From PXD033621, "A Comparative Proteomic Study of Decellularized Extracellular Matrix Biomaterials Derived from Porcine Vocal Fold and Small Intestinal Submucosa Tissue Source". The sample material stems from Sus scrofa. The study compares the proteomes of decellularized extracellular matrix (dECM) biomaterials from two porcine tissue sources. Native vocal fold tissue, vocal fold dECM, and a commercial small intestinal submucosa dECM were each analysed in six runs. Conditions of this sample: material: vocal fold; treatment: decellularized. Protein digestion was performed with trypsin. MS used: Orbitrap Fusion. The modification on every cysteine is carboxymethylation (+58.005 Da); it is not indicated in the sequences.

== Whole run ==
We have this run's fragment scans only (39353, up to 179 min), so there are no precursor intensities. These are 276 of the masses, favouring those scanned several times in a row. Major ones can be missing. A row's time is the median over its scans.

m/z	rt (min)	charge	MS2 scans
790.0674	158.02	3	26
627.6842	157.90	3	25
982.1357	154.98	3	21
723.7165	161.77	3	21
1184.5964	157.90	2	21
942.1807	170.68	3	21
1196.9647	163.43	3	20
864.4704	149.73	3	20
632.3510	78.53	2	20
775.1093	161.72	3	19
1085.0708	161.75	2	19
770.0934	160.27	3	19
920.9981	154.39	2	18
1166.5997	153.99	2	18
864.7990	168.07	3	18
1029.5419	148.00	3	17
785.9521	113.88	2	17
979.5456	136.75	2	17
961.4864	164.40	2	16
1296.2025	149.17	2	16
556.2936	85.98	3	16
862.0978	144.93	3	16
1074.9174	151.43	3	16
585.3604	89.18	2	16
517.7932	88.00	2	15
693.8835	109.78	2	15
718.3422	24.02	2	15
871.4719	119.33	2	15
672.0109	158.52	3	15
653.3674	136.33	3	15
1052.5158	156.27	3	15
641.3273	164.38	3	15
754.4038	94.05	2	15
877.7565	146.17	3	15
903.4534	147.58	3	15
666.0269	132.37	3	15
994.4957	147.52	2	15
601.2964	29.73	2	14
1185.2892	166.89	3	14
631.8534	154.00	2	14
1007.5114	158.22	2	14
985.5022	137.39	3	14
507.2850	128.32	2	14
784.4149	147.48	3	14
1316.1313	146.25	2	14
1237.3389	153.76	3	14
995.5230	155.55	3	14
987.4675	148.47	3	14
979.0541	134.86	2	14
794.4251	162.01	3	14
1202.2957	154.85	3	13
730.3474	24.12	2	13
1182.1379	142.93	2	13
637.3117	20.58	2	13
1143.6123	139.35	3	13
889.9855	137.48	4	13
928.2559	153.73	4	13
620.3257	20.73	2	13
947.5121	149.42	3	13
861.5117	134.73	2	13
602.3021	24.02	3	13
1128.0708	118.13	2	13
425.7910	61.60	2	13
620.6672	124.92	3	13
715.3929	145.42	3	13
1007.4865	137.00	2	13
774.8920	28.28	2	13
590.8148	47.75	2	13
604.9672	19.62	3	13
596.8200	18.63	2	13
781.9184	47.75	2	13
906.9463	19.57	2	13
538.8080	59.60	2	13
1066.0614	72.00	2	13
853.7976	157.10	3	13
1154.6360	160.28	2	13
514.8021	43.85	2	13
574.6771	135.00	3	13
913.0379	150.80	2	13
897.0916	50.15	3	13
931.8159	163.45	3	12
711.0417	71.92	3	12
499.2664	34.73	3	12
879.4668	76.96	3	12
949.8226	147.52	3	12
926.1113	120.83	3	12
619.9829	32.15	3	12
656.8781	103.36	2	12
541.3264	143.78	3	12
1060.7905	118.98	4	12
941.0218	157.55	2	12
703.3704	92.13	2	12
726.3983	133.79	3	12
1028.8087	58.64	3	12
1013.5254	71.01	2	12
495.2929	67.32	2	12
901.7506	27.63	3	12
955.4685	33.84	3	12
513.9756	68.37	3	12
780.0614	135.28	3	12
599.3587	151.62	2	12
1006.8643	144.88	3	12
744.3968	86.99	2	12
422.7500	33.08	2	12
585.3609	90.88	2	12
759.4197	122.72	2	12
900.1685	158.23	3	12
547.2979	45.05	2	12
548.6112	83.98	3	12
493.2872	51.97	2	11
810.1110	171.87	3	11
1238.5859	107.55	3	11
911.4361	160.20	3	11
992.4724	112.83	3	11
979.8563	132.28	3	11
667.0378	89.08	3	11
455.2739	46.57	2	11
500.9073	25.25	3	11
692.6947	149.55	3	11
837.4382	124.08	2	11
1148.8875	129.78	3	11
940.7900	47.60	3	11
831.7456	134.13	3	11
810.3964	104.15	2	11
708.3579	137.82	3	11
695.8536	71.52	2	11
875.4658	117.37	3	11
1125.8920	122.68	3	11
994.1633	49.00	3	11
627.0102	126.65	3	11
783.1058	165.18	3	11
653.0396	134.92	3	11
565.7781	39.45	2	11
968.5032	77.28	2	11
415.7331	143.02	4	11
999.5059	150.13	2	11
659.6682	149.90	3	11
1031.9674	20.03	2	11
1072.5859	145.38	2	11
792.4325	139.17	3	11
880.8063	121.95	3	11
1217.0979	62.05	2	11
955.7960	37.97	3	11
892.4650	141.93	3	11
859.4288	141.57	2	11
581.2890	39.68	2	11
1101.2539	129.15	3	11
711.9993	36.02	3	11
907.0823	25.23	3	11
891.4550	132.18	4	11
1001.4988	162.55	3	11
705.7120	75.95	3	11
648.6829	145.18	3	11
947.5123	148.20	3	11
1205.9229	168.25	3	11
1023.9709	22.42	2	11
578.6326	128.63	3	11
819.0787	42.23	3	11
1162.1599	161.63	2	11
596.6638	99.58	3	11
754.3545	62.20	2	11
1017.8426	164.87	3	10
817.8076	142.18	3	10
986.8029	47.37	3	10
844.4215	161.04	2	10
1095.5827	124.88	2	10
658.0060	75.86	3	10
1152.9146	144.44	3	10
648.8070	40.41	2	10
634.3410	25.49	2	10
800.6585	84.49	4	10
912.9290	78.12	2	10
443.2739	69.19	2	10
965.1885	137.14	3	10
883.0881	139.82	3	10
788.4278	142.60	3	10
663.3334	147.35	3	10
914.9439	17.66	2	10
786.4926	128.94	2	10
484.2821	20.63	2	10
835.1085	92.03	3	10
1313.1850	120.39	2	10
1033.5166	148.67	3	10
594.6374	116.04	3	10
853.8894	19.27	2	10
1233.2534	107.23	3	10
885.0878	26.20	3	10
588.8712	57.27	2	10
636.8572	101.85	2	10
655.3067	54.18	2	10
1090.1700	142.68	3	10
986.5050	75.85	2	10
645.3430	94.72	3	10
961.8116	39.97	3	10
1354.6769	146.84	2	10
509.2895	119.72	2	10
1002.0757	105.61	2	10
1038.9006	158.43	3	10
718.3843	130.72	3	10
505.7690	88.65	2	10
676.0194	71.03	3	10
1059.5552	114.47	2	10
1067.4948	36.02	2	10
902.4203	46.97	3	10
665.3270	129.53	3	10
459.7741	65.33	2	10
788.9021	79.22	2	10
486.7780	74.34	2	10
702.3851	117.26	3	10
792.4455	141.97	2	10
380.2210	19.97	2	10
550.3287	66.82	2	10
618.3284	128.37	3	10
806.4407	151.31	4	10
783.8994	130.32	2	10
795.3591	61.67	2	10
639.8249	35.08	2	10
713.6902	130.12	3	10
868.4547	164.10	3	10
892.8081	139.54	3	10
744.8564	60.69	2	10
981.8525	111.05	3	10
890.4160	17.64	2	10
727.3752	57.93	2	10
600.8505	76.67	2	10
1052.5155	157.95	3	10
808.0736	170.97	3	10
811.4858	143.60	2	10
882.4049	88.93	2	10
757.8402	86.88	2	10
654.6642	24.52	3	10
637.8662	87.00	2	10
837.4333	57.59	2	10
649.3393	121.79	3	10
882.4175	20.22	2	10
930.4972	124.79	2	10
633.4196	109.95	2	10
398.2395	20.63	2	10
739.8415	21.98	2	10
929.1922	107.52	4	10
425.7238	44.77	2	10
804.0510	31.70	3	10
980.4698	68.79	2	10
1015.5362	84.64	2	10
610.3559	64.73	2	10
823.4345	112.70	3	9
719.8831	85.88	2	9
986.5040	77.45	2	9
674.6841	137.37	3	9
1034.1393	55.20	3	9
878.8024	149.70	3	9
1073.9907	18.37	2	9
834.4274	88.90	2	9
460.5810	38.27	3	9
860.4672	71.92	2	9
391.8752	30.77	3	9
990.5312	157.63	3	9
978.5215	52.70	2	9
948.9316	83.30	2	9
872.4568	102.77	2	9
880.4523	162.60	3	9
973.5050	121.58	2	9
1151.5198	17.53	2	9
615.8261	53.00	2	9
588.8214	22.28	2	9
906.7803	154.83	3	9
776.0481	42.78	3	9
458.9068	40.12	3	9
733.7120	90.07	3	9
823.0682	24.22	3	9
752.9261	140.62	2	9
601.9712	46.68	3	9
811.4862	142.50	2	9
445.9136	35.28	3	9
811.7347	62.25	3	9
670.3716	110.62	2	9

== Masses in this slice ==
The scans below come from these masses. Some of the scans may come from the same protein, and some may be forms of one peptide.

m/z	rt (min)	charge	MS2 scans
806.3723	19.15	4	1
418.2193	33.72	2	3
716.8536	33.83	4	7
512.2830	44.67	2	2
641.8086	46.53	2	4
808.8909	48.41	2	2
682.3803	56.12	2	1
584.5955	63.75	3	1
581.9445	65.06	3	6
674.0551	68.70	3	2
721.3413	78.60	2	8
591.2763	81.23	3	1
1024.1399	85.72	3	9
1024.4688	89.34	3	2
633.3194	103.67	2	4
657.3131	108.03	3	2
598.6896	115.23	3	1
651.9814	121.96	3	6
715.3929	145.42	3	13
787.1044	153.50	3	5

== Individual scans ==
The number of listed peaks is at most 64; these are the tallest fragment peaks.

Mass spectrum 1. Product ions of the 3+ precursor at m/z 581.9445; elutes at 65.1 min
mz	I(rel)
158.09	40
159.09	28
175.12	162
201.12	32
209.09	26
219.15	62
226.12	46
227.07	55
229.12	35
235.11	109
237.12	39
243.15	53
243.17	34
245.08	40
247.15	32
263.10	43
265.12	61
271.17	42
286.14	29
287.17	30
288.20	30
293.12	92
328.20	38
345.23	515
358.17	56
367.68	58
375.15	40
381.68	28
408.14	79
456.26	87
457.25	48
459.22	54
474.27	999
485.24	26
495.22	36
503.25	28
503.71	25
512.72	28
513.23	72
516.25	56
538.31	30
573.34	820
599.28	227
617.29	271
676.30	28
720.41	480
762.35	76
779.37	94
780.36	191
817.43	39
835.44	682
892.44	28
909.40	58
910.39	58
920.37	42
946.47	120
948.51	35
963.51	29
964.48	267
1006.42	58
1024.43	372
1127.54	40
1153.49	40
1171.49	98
Peak annotations:
mz,ion
175.12,y1 +R
288.20,y2 +L
345.23,y3 +G
474.27,y4 +E
573.34,y5 +V
287.17,y5 2+
720.41,y6 +F
835.44,y7 +D
964.48,y8 +E
1127.54,y9 +Y
243.15,b2 +NK
358.17,b3 +D
459.22,b4 +T
516.25,b5 +G
617.29,b6 +T
780.36,b7 +Y
909.40,b8 +E
1024.43,b9 +D
512.72,b9 2+
1171.49,b10 +F
158.09,y1-NH3
328.20,y3-NH3
456.26,y4-H2O
817.43,y7-H2O
946.47,y8-H2O
226.12,b2-NH3
599.28,b6-H2O
762.35,b7-H2O
381.68,b7-H2O 2+
1006.42,b9-H2O
503.71,b9-H2O 2+
1153.49,b10-H2O
201.12,internal VE-CO
219.15,internal FV-CO
227.07,internal ED-H2O
229.12,internal VE
235.11,internal DF-CO
237.12,internal TY-CO
245.08,internal ED
247.15,internal FV
263.10,internal DF
265.12,internal TY
286.14,internal VEG
293.12,internal YE
375.15,internal DTGT
408.14,internal YED
First choice: NKDTGTYEDFVEGLR
Probability correct: 99%

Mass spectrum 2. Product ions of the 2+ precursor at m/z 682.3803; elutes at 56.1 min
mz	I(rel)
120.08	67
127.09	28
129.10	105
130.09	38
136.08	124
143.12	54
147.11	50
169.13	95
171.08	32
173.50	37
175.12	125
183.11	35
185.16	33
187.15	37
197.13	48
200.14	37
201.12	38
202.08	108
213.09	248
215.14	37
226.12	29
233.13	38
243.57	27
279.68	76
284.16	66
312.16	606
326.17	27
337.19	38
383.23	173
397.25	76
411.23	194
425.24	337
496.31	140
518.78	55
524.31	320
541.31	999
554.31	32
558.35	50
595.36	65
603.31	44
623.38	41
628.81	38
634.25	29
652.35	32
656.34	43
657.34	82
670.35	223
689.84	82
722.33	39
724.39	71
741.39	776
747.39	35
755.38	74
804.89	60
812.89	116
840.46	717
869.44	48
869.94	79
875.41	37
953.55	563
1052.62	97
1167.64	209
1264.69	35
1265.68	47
Peak annotations:
mz,ion
175.12,y1 +R
541.31,y5
670.35,y6 +E
741.39,y7 +A
840.46,y8 +V
953.55,y9 +L
1052.62,y10 +V
1167.64,y11 +D
1264.69,y12 +P
197.13,b2 +VP
312.16,b3 +D
411.23,b4 +V
524.31,b5 +L
623.38,b6 +V
652.35,y6-H2O
169.13,a2
284.16,a3
383.23,a4
496.31,a5
213.09,internal PD
425.24,internal PDVL
1265.68,y12 isotope
First choice: VPDVLVAEPPTAR
Probability correct: 99%

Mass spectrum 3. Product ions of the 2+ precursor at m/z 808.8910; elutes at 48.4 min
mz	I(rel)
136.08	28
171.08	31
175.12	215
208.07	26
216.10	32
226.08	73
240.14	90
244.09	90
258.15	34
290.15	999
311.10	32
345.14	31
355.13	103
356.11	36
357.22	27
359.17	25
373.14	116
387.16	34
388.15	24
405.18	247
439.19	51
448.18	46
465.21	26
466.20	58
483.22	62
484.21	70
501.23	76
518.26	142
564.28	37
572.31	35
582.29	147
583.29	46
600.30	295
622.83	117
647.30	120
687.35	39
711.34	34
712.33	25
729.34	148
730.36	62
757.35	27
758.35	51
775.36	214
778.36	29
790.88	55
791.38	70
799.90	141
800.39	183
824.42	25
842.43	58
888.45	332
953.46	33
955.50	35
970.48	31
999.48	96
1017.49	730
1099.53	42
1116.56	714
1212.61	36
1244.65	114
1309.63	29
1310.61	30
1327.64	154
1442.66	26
Peak annotations:
mz,ion
175.12,y1 +R
888.45,y7
1017.49,y8 +E
1116.56,y9 +V
258.15,b3 +LSG
501.23,b5 +QD
600.30,b6 +V
729.34,b7 +E
1442.66,b13
999.48,y8-H2O
1099.53,y9-NH3
240.14,b3-H2O
483.22,b5-H2O
484.21,b5-NH3
582.29,b6-H2O
572.31,a6
799.90,precursor-H2O 2+
800.39,precursor-NH3 2+
216.10,internal QD-CO
244.09,internal QD
388.15,internal SGQD
First choice: LSGQDVERGTFS[Formyl]HR
Probability correct: 25%
Not ruled out: LSGQDVERGT[Formyl]FSHR (prob. 10%)
Localization is not certain.

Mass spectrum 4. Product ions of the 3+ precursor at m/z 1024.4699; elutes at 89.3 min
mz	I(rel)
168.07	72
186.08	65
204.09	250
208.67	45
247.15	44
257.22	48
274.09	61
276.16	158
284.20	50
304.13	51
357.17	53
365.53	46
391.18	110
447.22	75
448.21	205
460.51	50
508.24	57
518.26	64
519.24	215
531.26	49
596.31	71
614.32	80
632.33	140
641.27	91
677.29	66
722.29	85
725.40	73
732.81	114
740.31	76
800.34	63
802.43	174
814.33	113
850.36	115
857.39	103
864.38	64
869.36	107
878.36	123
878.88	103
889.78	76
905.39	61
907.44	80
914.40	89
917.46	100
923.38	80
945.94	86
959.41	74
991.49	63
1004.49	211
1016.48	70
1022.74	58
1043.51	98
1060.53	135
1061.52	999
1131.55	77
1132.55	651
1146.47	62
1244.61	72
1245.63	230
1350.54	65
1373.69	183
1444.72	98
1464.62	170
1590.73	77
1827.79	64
Peak annotations:
mz,ion
276.16,y2 +EK
391.18,y3 +N[Deamidated]
448.21,y4 +G
519.24,y5 +A
632.33,y6 +L
802.43,y8 +GL
917.46,y9 +D
1004.49,y10 +S
1061.52,y11 +G
531.26,y11 2+
1132.55,y12 +A
1245.63,y13 +L
1373.69,y15 +GA
1444.72,y16 +A
247.15,b2 +FV
508.24,b5 +SSS
959.41,b10
1464.62,b17
614.32,y6-H2O
1043.51,y11-H2O
First choice: FVSSSSSGGYGGGYGGGYAGALAGSDGLLAGN[Deamidated]EK
Probability correct: 99%

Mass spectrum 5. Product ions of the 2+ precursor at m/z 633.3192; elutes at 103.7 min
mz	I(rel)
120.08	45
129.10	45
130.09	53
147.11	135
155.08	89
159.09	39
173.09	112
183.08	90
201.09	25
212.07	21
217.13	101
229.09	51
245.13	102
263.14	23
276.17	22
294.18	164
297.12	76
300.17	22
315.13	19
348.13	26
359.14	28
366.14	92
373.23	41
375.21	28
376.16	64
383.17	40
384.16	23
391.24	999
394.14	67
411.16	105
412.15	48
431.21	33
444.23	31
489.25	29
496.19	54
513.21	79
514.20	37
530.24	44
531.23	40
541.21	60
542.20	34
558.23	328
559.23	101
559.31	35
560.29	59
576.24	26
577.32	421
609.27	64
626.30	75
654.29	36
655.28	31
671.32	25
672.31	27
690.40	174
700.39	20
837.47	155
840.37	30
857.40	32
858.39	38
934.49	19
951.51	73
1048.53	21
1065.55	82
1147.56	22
Peak annotations:
mz,ion
147.11,y1 +K
294.18,y2 +F
391.24,y3 +P
577.32,y4 +W
690.40,y5 +L
837.47,y6 +F
951.51,y7 +N
1065.55,y8 +N
201.09,b2 +EA
315.13,b3 +N
576.24,b5 +NF
129.10,y1-H2O
130.09,y1-NH3
276.17,y2-H2O
373.23,y3-H2O
560.29,y4-NH3
934.49,y7-NH3
1048.53,y8-NH3
183.08,b2-H2O
297.12,b3-H2O
411.16,b4-H2O
412.15,b4-NH3
558.23,b5-H2O
671.32,b6-H2O
672.31,b6-NH3
857.40,b7-H2O
858.39,b7-NH3
173.09,a2
217.13,internal PF-CO
229.09,internal NN
245.13,internal PF
300.17,internal LW
375.21,internal NFL
376.16,internal NNF
431.21,internal WPF
489.25,internal NNFL
120.08,imm(F)
159.09,imm(W)
First choice: EANNFLWPFK
Probability correct: 99%

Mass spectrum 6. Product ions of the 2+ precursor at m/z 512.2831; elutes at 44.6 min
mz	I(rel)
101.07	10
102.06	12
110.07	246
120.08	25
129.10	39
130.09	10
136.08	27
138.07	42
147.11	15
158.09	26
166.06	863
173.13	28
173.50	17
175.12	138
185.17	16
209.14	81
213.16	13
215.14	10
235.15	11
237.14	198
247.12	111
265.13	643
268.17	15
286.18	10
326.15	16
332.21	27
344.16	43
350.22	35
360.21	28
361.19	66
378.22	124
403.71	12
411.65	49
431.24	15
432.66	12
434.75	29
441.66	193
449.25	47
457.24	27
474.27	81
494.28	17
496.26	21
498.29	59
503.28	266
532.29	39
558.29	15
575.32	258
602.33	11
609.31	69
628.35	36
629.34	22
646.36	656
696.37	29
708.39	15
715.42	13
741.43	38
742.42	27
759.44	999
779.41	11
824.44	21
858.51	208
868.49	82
Peak annotations:
mz,ion
175.12,y1 +R
361.19,y3 +GE
474.27,y4 +L
575.32,y5 +T
646.36,y6 +A
759.44,y7 +L
858.51,y8 +V
166.06,b1 +[Formyl]-H
265.13,b2 +V
378.22,b3 +L
449.25,b4 +A
158.09,y1-NH3
344.16,y3-NH3
457.24,y4-NH3
558.29,y5-NH3
628.35,y6-H2O
741.43,y7-H2O
247.12,b2-H2O
360.21,b3-H2O
431.24,b4-H2O
532.29,b5-H2O
138.07,a1
237.14,a2
350.22,a3
503.28,precursor-H2O 2+
185.17,internal VL-CO
213.16,internal VL
215.14,internal TL
268.17,internal LAT-H2O
286.18,internal LAT
102.06,imm(E)
110.07,imm(H)
First choice: [Formyl]-HVLATLGER
Probability correct: 90%

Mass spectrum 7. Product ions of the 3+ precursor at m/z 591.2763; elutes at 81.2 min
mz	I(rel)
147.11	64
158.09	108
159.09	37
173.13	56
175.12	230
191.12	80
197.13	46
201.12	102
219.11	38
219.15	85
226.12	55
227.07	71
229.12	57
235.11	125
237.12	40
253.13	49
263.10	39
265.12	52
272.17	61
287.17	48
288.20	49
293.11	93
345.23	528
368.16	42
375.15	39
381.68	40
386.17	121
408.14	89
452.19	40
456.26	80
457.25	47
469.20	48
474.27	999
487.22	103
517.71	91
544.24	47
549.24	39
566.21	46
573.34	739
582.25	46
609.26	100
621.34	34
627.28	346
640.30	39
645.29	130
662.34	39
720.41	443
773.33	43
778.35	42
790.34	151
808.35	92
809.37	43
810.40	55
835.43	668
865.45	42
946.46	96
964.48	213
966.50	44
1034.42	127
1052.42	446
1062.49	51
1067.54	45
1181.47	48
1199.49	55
Compared with scan 1, the neutral mass is about 28.00 Da heavier. The peaks in common include scan 1's y2, y3, y4, y5, y5 2+, y6, y7 and y8. Shifted by that mass: scan 1's b3 to 386.17, b4 to 487.22, b5 to 544.24, b6 to 645.29, b7 to 808.35.
Peak annotations:
mz,ion
175.12,y1 +R
288.20,y2 +L
345.23,y3 +G
474.27,y4 +E
573.34,y5 +V
287.17,y5 2+
720.41,y6 +F
835.43,y7 +D
964.48,y8 +E
386.17,b3 +[Formyl]-NKD
487.22,b4 +T
544.24,b5 +G
645.29,b6 +T
808.35,b7 +Y
469.20,b8 2+ +E
1052.42,b9 +D
1199.49,b10 +F
158.09,y1-NH3
456.26,y4-H2O
457.25,y4-NH3
946.46,y8-H2O
253.13,b2-H2O
368.16,b3-H2O
235.11,b4-H2O 2+
627.28,b6-H2O
790.34,b7-H2O
1034.42,b9-H2O
517.71,b9-H2O 2+
1181.47,b10-H2O
201.12,internal VE-CO
229.12,internal VE
237.12,internal TY-CO
263.10,internal DF
265.12,internal TY
293.11,internal YE
408.14,internal YED
First choice: [Formyl]-NKDTGTYEDFVEGLR
Probability correct: 85%

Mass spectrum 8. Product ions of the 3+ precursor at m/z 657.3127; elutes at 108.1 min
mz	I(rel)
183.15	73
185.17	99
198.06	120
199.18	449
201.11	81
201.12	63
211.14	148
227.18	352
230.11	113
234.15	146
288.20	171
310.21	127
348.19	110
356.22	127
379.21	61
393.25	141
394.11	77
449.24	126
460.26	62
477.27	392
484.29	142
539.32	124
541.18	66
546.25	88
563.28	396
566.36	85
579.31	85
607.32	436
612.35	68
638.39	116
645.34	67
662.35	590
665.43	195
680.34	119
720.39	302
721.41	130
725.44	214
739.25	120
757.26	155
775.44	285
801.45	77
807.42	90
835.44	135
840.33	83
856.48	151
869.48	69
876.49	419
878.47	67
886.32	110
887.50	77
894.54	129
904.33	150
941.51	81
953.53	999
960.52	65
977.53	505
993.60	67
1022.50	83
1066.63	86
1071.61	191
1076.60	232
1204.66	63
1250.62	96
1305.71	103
Peak annotations:
mz,ion
234.15,y2 +SK
484.29,y4 +HI
612.35,y5 +Q
725.44,y6 +L
856.48,y7 +M
953.53,y8 +P
477.27,y8 2+
1066.63,y9 +L
394.11,b3 +M[Oxidation]MD
541.18,b4 +F
757.26,b6 +DT
904.33,b7 +F
739.25,b6-H2O
840.33,b7-CH4SO
886.32,b7-H2O
379.21,internal LQH
720.39,internal PMLQHI
First choice: M[Oxidation]MDFDTFLPMLQHISK
Probability correct: 65%
Not ruled out: MM[Oxidation]DFDTFLPMLQHISK (prob. 35%)
Localization is not certain.

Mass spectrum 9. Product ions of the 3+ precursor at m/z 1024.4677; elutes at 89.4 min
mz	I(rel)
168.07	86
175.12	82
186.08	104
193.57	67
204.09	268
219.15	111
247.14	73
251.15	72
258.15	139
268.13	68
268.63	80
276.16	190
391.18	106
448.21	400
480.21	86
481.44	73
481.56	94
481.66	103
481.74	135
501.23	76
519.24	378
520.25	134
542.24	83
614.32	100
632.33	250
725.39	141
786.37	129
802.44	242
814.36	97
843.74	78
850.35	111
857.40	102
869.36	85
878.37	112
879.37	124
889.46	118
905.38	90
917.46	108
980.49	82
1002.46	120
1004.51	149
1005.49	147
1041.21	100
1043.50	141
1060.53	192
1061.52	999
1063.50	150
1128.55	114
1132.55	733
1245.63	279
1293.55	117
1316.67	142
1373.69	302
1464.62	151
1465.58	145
The same precursor as scan 4 and at about the same time. Shared peaks include that scan's y6, y8, y9, y10, y11, y12, y13 and y15.
Peak annotations:
mz,ion
276.16,y2 +EK
391.18,y3 +N[Deamidated]
448.21,y4 +G
519.24,y5 +A
632.33,y6 +L
802.44,y8 +GL
917.46,y9 +D
1004.51,y10 +S
1061.52,y11 +G
1132.55,y12 +A
1245.63,y13 +L
1316.67,y14 +A
1373.69,y15 +G
247.14,b2 +FV
1293.55,b14
1464.62,b17 +GGG
258.15,y2-H2O
501.23,y5-H2O
614.32,y6-H2O
1043.50,y11-H2O
219.15,a2
First choice: FVSSSSSGGYGGGYGGGYAGALAGSDGLLAGN[Deamidated]EK
Probability correct: 90%

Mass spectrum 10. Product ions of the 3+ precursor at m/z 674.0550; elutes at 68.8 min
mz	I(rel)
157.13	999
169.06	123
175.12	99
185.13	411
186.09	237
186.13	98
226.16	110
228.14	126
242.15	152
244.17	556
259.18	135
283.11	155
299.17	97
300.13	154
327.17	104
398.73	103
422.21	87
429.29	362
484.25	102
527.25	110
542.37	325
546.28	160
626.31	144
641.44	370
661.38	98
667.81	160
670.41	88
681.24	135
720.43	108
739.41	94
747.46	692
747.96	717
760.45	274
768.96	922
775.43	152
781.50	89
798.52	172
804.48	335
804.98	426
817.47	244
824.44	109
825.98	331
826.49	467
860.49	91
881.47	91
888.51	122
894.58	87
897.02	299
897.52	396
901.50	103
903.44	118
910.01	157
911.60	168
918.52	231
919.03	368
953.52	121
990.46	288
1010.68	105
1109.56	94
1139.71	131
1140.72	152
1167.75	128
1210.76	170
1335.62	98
Peak annotations:
mz,ion
244.17,y2 +PK
429.29,y4 +GK
542.37,y5 +L
641.44,y6 +V
798.52,y7 +R[Deamidated]
911.60,y8 +L
1010.68,y9 +V
1139.71,y10 +E
1210.76,y11 +A
720.43,y13 2+ +TQ
768.96,y14 2+ +P
825.98,y15 2+ +N
918.52,y17 2+ +GQ
185.13,b2 +AL
242.15,b3 +G
484.25,b5 +QN
1109.56,b11
226.16,y2-H2O
781.50,y7-NH3
894.58,y8-NH3
760.45,y14-NH3 2+
817.47,y15-NH3 2+
910.01,y17-NH3 2+
157.13,a2
186.09,internal GQ
186.13,internal GK
299.17,internal LGQ
300.13,internal GQN
327.17,internal PTQ
527.25,internal PTQAE
626.31,internal PTQAEV
826.49,y15 2+ isotope
919.03,y17 2+ isotope
1140.72,y10 isotope
First choice: ALGQNPTQAEVLR[Deamidated]VLGKPK
Probability correct: 90%

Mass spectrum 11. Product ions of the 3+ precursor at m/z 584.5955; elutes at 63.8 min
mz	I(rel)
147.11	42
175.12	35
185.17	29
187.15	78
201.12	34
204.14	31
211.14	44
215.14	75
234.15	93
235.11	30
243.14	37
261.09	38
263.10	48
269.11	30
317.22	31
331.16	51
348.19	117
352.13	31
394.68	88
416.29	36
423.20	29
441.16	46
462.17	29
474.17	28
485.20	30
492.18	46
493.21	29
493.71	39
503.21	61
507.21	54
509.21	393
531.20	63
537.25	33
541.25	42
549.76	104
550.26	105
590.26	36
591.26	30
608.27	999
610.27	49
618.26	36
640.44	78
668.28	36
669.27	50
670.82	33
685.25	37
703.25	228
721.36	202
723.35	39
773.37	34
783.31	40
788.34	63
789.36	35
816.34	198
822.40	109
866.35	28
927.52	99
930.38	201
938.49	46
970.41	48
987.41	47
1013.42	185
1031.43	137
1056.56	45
Peak annotations:
mz,ion
147.11,y1 +K
234.15,y2 +S
348.19,y3 +N
509.21,y4 +C
608.27,y5 +V
721.36,y6 +I
822.40,y7 +T
263.10,b2 +FD
531.20,b4 +MH
703.25,b6 +GD
352.13,b6 2+
816.34,b7 +I
930.38,b8 +N
1031.43,b9 +T
331.16,y3-NH3
492.18,y4-NH3
590.26,y5-H2O
670.82,y12-H2O 2+
685.25,b6-H2O
1013.42,b9-H2O
507.21,b9-H2O 2+
235.11,a2
503.21,a4
788.34,a7
187.15,internal TI-CO
215.14,internal TI
261.09,internal VC
269.11,internal MH
423.20,internal HGDI
441.16,internal DMHG
462.17,internal VCNS
First choice: FDMHGDINTIVCNSK
Probability correct: 99%

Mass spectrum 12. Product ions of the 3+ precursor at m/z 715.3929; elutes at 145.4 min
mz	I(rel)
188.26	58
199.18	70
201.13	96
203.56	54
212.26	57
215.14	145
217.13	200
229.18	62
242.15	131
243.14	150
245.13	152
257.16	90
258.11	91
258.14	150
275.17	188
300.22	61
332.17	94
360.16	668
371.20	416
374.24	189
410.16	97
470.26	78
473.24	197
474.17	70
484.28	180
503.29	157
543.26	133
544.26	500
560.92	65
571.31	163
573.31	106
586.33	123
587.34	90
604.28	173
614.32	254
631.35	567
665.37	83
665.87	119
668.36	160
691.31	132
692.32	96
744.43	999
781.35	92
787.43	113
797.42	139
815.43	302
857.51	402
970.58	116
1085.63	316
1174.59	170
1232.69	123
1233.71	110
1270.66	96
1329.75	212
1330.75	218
Peak annotations:
mz,ion
275.17,y2 +QK
374.24,y3 +V
503.29,y4 +E
631.35,y5 +Q
744.43,y6 +L
857.51,y7 +L
1085.63,y9 +DL
1232.69,y10 +F
1329.75,y11 +P
665.37,y11 2+
787.43,y13 2+ +PF
243.14,b2 +LE
371.20,b3 +Q
484.28,b4 +L
571.31,b5 +S
668.36,b6 +P
815.43,b7 +F
1174.59,b10 +PFD
257.16,y2-H2O
258.14,y2-NH3
614.32,y5-NH3
797.42,b7-H2O
1270.66,b11-NH3
215.14,a2
201.13,internal LS
217.13,internal PF-CO
242.15,internal QL
245.13,internal PF
258.11,internal EQ
332.17,internal SPF
360.16,internal PFD
470.26,internal LQEV
473.24,internal PFDL
586.33,internal PFDLL
604.28,internal PFPFD
665.87,y11 2+ isotope
1330.75,y11 isotope
First choice: LEQLSPFPFDLLLQEVQK
Probability correct: 99%

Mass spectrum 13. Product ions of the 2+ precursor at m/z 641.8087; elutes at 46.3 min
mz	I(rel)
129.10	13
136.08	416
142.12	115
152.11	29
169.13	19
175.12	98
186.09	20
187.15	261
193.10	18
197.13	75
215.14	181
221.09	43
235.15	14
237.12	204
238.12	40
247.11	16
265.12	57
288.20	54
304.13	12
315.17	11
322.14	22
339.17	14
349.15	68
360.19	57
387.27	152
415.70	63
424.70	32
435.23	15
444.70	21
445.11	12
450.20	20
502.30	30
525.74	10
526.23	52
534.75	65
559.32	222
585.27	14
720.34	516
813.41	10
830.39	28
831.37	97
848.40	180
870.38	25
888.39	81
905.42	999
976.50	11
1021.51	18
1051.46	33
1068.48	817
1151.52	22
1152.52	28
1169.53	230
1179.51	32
Peak annotations:
mz,ion
175.12,y1 +R
288.20,y2 +L
387.27,y3 +V
502.30,y4 +D
559.32,y5 +G
720.34,y6 +C
848.40,y7 +Q
424.70,y7 2+
905.42,y8 +G
1068.48,y9 +Y
534.75,y9 2+
1169.53,y10 +T
585.27,y10 2+
215.14,b2 +IT
435.23,b4 +YG
830.39,y7-H2O
831.37,y7-NH3
415.70,y7-H2O 2+
888.39,y8-NH3
444.70,y8-NH3 2+
1051.46,y9-NH3
525.74,y9-H2O 2+
526.23,y9-NH3 2+
1151.52,y10-H2O
1152.52,y10-NH3
197.13,b2-H2O
360.19,b3-H2O
187.15,a2
186.09,internal GQ
193.10,internal YG-CO
221.09,internal YG
237.12,internal TY-CO
247.11,internal TY-H2O
265.12,internal TY
304.13,internal TYG-H2O
322.14,internal TYG
349.15,internal YGQ
450.20,internal TYGQ
136.08,imm(Y)
First choice: ITYGQCGDVLR
Probability correct: 99%

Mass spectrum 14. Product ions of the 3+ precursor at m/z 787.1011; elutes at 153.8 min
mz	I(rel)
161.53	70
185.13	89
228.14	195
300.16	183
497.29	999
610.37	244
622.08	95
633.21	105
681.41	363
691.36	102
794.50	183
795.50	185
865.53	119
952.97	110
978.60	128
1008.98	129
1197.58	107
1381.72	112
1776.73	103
Peak annotations:
mz,ion
497.29,y5
610.37,y6 +L
681.41,y7 +A
794.50,y8 +L
865.53,y9 +A
978.60,y10 +L
185.13,b2 +AL
300.16,b3 +D
1197.58,b12
795.50,y8 isotope
First choice: ALDLGTFTGYSALALALALPPAGR
Probability correct: 90%

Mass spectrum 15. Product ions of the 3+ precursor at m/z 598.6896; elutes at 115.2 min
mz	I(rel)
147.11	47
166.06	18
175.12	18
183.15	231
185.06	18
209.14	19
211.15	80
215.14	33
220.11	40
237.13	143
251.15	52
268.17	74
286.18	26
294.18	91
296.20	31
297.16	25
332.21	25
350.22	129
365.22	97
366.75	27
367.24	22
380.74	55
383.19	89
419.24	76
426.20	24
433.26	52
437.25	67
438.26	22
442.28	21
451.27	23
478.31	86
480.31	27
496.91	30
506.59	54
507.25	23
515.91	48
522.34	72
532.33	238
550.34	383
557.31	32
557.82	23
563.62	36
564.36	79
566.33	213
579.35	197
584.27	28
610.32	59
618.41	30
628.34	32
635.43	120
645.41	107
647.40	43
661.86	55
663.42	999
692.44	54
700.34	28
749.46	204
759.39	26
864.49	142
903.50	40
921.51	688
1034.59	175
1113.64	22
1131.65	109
Peak annotations:
mz,ion
147.11,y1 +K
294.18,y2 +F
365.22,y3 +A
478.31,y4 +L
579.35,y5 +T
692.44,y6 +L
749.46,y7 +G
864.49,y8 +D
921.51,y9 +G
1034.59,y10 +L
1131.65,y11 +P
566.33,y11 2+
237.13,b2 +VH
350.22,b3 +I
437.25,b4 +S
550.34,b5 +L
663.42,b6 +L
332.21,b6 2+
380.74,b7 2+ +P
903.50,y9-H2O
1113.64,y11-H2O
419.24,b4-H2O
532.33,b5-H2O
645.41,b6-H2O
209.14,a2
522.34,a5
635.43,a6
183.15,internal LP-CO
211.15,internal LP
215.14,internal LT
251.15,internal HI
268.17,internal PLG
286.18,internal TLA
383.19,internal PLGD
First choice: VHISLLPLGDGLTLAFK
Probability correct: 99%

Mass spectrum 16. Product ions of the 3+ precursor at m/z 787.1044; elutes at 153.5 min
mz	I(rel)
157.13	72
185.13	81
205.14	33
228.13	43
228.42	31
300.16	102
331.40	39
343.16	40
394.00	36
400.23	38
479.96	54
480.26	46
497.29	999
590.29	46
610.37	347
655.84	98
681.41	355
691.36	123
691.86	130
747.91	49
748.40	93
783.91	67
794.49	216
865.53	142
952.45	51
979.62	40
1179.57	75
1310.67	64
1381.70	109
Same precursor as scan 14 and at about the same time. Shared peaks include scan 14's b2, b3, y5, y6, y7, y8 and y9.
Peak annotations:
mz,ion
400.23,y4
497.29,y5 +P
610.37,y6 +L
681.41,y7 +A
794.49,y8 +L
865.53,y9 +A
185.13,b2 +AL
300.16,b3 +D
1310.67,b13
1381.70,b14 +A
480.26,y5-NH3
1179.57,b12-H2O
157.13,a2
First choice: ALDLGTFTGYSALALALALPPAGR
Probability correct: 90%

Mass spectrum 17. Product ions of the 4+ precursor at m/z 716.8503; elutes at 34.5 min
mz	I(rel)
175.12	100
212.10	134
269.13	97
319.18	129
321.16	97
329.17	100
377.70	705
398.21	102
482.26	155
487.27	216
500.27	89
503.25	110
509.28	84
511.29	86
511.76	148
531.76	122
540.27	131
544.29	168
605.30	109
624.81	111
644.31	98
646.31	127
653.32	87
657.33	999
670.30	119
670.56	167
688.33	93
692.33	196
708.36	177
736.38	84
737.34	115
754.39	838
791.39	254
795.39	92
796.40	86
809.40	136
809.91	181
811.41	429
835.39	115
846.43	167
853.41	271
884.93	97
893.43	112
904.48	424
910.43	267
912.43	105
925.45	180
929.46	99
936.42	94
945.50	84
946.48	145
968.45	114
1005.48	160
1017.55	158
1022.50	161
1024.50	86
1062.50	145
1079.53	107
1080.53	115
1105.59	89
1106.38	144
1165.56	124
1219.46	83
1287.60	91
Peak annotations: none made
First choice: none found

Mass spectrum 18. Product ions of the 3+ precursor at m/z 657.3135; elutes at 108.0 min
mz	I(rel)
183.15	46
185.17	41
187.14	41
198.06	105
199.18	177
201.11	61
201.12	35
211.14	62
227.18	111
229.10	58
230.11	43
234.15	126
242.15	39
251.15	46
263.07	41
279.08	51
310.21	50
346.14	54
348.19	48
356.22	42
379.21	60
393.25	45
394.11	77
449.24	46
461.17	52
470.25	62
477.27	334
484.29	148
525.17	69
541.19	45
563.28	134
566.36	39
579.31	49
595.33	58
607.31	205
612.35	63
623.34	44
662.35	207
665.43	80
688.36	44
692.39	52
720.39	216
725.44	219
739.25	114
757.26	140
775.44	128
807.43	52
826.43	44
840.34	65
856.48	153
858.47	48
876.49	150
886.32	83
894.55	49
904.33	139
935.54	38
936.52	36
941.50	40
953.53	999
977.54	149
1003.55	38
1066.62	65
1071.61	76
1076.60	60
Peak annotations:
mz,ion
234.15,y2 +SK
484.29,y4 +HI
612.35,y5 +Q
725.44,y6 +L
856.48,y7 +M
953.53,y8 +P
477.27,y8 2+
1066.62,y9 +L
279.08,b2 +M[Oxidation]M
394.11,b3 +D
541.19,b4 +F
757.26,b6 +DT
904.33,b7 +F
739.25,b6-H2O
840.34,b7-CH4SO
886.32,b7-H2O
183.15,internal LP-CO
201.11,internal PM-CO
201.12,internal IS
211.14,internal LP
229.10,internal PM
242.15,internal LQ
251.15,internal HI
379.21,internal LQH
470.25,internal PMLQ
607.31,internal PMLQH
720.39,internal PMLQHI
First choice: M[Oxidation]MDFDTFLPMLQHISK
Probability correct: 60%
Not ruled out: MM[Oxidation]DFDTFLPMLQHISK (prob. 40%)
Localization is not certain.

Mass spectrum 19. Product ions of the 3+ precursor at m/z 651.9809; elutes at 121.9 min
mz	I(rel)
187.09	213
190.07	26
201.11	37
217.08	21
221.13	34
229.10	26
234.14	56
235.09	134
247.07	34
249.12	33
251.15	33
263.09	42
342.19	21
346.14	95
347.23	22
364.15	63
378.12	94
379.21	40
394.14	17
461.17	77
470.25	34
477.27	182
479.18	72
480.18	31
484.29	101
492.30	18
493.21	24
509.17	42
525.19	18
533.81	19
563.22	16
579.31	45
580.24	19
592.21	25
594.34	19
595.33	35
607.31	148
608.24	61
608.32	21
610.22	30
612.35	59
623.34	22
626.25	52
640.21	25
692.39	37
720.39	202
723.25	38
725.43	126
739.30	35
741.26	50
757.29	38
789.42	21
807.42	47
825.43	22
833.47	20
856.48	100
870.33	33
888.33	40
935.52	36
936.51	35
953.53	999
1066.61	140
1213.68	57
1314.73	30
Peak annotations:
mz,ion
234.14,y2 +SK
347.23,y3 +I
484.29,y4 +H
612.35,y5 +Q
725.43,y6 +L
856.48,y7 +M
953.53,y8 +P
477.27,y8 2+
1066.61,y9 +L
533.81,y9 2+
1213.68,y10 +F
1314.73,y11 +T
263.09,b2 +MM
378.12,b3 +D
525.19,b4 +F
640.21,b5 +D
741.26,b6 +T
888.33,b7 +F
594.34,y5-H2O
595.33,y5-NH3
935.52,y8-H2O
723.25,b6-H2O
235.09,a2
201.11,internal PM-CO
217.08,internal DT
221.13,internal TF-CO
229.10,internal PM
247.07,internal MD
249.12,internal TF
251.15,internal HI
342.19,internal LPM
346.14,internal FDT-H2O
364.15,internal FDT
379.21,internal LQH
394.14,internal MDF
470.25,internal PMLQ
479.18,internal DFDT
492.30,internal LQHI
509.17,internal MDFD
607.31,internal PMLQH
720.39,internal PMLQHI
First choice: MMDFDTFLPMLQHISK
Probability correct: 99%

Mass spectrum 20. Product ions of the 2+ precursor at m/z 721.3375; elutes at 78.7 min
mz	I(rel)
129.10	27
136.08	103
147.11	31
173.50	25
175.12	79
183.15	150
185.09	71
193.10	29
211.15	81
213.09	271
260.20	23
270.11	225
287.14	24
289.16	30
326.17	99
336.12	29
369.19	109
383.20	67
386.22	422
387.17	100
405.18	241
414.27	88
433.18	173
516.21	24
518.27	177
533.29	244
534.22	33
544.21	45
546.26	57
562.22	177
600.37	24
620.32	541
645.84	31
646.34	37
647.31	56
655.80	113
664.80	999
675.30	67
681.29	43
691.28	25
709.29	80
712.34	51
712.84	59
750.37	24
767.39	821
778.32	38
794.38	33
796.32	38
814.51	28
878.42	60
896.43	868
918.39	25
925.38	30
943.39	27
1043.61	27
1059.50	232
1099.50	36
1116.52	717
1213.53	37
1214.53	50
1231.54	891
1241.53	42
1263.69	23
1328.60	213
Peak annotations:
mz,ion
175.12,y1 +R
289.16,y2 +N
386.22,y3 +P
533.29,y4 +F
620.32,y5 +S
767.39,y6 +F
896.43,y7 +E
1059.50,y8 +Y
1116.52,y9 +G
1231.54,y10 +D
1328.60,y11 +P
664.80,y11 2+
211.15,b2 +LP
326.17,b3 +D
383.20,b4 +G
546.26,b5 +Y
675.30,b6 +E
369.19,y3-NH3
750.37,y6-NH3
878.42,y7-H2O
1099.50,y9-NH3
1213.53,y10-H2O
1214.53,y10-NH3
655.80,y11-H2O 2+
183.15,a2
518.27,a5
647.31,a6
712.34,precursor-H2O 2+
185.09,internal PD-CO
213.09,internal PD
270.11,internal PDG
336.12,internal DGY
433.18,internal PDGY
562.22,internal PDGYE
709.29,internal PDGYEF
136.08,imm(Y)
712.84,precursor-H2O 2+ isotope
First choice: LPDGYEFSFPNR
Probability correct: 99%

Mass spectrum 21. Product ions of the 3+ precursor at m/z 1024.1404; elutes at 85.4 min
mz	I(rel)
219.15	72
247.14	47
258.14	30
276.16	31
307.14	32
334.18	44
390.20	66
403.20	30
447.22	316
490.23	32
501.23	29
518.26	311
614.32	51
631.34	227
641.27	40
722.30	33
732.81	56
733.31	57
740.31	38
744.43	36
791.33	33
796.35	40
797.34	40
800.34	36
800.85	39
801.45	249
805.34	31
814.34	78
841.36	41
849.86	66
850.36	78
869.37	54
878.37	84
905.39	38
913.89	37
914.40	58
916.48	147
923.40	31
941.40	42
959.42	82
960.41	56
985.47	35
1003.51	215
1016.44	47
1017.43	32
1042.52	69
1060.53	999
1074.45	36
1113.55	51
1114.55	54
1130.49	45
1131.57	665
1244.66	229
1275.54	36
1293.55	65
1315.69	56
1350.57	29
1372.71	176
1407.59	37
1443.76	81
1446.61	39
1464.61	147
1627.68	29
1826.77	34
Relative to scan 9, this peptide measures about 0.98 Da lighter. The peaks in common include that scan's b2, b14, b17 and y2. Shifted by that mass: that scan's y3 to 390.20, y4 to 447.22, y5 to 518.26, y6 to 631.34, y8 to 801.45.
Peak annotations:
mz,ion
276.16,y2 +EK
390.20,y3 +N
447.22,y4 +G
518.26,y5 +A
631.34,y6 +L
744.43,y7 +L
801.45,y8 +G
916.48,y9 +D
1003.51,y10 +S
1060.53,y11 +G
1131.57,y12 +A
1244.66,y13 +L
1315.69,y14 +A
1372.71,y15 +G
1443.76,y16 +A
247.14,b2 +FV
334.18,b3 +S
796.35,b9
959.42,b10 +Y
1016.44,b11 +G
1130.49,b13 +GG
1293.55,b14 +Y
1350.57,b15 +G
1407.59,b16 +G
1464.61,b17 +G
1627.68,b18 +Y
1826.77,b21 +AGA
258.14,y2-H2O
501.23,y5-NH3
614.32,y6-NH3
1042.52,y11-H2O
1113.55,y12-H2O
1114.55,y12-NH3
403.20,b4-H2O
490.23,b5-H2O
941.40,b10-H2O
1275.54,b14-H2O
1446.61,b17-H2O
219.15,a2
First choice: FVSSSSSGGYGGGYGGGYAGALAGSDGLLAGNEK
Probability correct: 99%

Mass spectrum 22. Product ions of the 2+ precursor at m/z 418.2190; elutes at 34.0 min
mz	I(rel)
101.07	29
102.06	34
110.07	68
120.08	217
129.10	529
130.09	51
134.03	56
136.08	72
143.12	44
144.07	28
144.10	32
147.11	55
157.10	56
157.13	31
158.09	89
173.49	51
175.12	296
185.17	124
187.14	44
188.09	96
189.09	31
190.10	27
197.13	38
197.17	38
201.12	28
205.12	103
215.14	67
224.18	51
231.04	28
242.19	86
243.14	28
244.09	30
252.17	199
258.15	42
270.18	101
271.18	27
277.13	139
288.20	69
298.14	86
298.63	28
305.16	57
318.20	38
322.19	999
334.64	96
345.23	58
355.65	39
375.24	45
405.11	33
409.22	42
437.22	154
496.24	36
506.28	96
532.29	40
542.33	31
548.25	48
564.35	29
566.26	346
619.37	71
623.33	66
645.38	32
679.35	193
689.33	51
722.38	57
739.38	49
Peak annotations:
mz,ion
175.12,y1 +R
322.19,y2 +F
437.22,y3 +D
566.26,y4 +E
679.35,y5 +L
157.10,b2 +GV
270.18,b3 +L
158.09,y1-NH3
305.16,y2-NH3
548.25,y4-H2O
252.17,b3-H2O
496.24,b5-H2O
129.10,a2
242.19,a3
409.22,precursor-H2O 2+
215.14,internal LE-CO
243.14,internal LE
102.06,imm(E)
120.08,imm(F)
First choice: GVLEDFR
Probability correct: 99%

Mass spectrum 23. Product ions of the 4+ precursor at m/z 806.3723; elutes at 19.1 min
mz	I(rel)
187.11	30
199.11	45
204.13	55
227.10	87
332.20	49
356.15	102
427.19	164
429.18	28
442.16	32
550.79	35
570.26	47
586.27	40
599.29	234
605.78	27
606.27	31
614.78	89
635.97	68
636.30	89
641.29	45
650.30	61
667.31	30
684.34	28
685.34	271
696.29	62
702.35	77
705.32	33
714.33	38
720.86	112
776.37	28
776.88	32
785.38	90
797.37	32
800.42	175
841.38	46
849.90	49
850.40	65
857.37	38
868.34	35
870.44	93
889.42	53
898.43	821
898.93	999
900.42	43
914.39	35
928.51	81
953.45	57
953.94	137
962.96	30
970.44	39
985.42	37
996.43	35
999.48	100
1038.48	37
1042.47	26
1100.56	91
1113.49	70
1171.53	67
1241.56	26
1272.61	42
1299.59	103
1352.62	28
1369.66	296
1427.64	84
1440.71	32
Peak annotations:
mz,ion
204.13,y2 +GK
332.20,y3 +Q
800.42,y7
928.51,y8 +K
1100.56,y10 +GD
550.79,y10 2+
1272.61,y12 +GD
1369.66,y13 +P
685.34,y13 2+
1440.71,y14 +A
720.86,y14 2+
785.38,y15 2+ +E
849.90,y16 2+ +E
898.43,y17 2+ +P
599.29,y17 3+
187.11,b2 +VS
702.35,b7
870.44,b9 +PA
999.48,b10 +E
1171.53,b12 +GD
586.27,b12 2+
614.78,b13 2+ +G
1299.59,b14 +A
650.30,b14 2+
1427.64,b15 +Q
714.33,b15 2+
776.37,y15-H2O 2+
841.38,y16-NH3 2+
889.42,y17-H2O 2+
953.45,y18-H2O 2+
953.94,y18-NH3 2+
684.34,b7-H2O
605.78,b13-H2O 2+
641.29,b14-H2O 2+
705.32,b15-H2O 2+
199.11,internal PE-CO
227.10,internal PE
356.15,internal PEE
427.19,internal PEEA
442.16,internal PGDGD
570.26,internal PGDGDK
606.27,b13-H2O 2+ isotope
776.88,y15-H2O 2+ isotope
850.40,y16 2+ isotope
898.93,y17 2+ isotope
First choice: VSQGSKDPAEGDGAQPEEAPGDGDKPEEIQGK
Probability correct: 99%

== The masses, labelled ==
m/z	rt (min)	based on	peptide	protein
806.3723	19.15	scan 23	VSQGSKDPAEGDGAQPEEAPGDGDKPEEIQGK	GANAB
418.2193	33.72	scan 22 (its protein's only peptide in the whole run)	GVLEDFR	IMPG1 (rests on one peptide)
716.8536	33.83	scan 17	unassigned	-
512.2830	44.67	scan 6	[Formyl]-HVLATLGER	MYL3
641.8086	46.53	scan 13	ITYGQCGDVLR	MYL3
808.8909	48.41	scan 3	LSGQDVERGTFS[Formyl]HR (only a guess)	2-oxoglutarate dehydrogenase complex component E1 (A0A480IZC4), if the peptide is right
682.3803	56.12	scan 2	VPDVLVAEPPTAR	GANAB
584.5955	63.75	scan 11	FDMHGDINTIVCNSK	LGALS1
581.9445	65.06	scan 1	NKDTGTYEDFVEGLR	MYL3
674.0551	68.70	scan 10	ALGQNPTQAEVLR[Deamidated]VLGKPK	MYL3
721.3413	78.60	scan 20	LPDGYEFSFPNR	LGALS1
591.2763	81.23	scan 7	[Formyl]-NKDTGTYEDFVEGLR	MYL3
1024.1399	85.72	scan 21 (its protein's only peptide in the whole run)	FVSSSSSGGYGGGYGGGYAGALAGSDGLLAGNEK	KRT19 (or a close relative) (rests on one peptide)
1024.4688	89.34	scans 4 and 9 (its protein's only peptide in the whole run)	FVSSSSSGGYGGGYGGGYAGALAGSDGLLAGN[Deamidated]EK	KRT19 (or a close relative) (rests on one peptide)
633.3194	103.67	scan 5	EANNFLWPFK	RPL7
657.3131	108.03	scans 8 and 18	M[Oxidation]MDFDTFLPMLQHISK (site uncertain)	MYL3
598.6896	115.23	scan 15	VHISLLPLGDGLTLAFK	COMTD1
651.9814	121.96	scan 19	MMDFDTFLPMLQHISK	MYL3
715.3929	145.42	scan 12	LEQLSPFPFDLLLQEVQK	2-oxoglutarate dehydrogenase complex component E1 (A0A480IZC4)
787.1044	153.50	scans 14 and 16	ALDLGTFTGYSALALALALPPAGR	COMTD1

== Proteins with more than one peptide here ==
- Scans 1, 6, 7, 8, 10, 13, 18 and 19: 5 peptides of Myosin light chain 3 (MYL3, A0A8D1E7N7). These scans cover residues 114-143, 151-181 and 198-206 of its 238 residues.
- Scans 2 and 23: 2 peptides of Neutral alpha-glucosidase AB (GANAB, P79403). These scans cover residues 115-127 and 186-217 of its 944 residues.
- Scans 11 and 20: 2 peptides of Galectin-1 (LGALS1, Q49I35). These scans cover residues 50-64 and 101-112 of its 135 residues.
- Scans 14, 15 and 16: 2 peptides of Catechol O-methyltransferase domain-containing protein 1 (COMTD1, A0A287A5M5). These scans cover residues 106-129 and 245-261 of its 262 residues.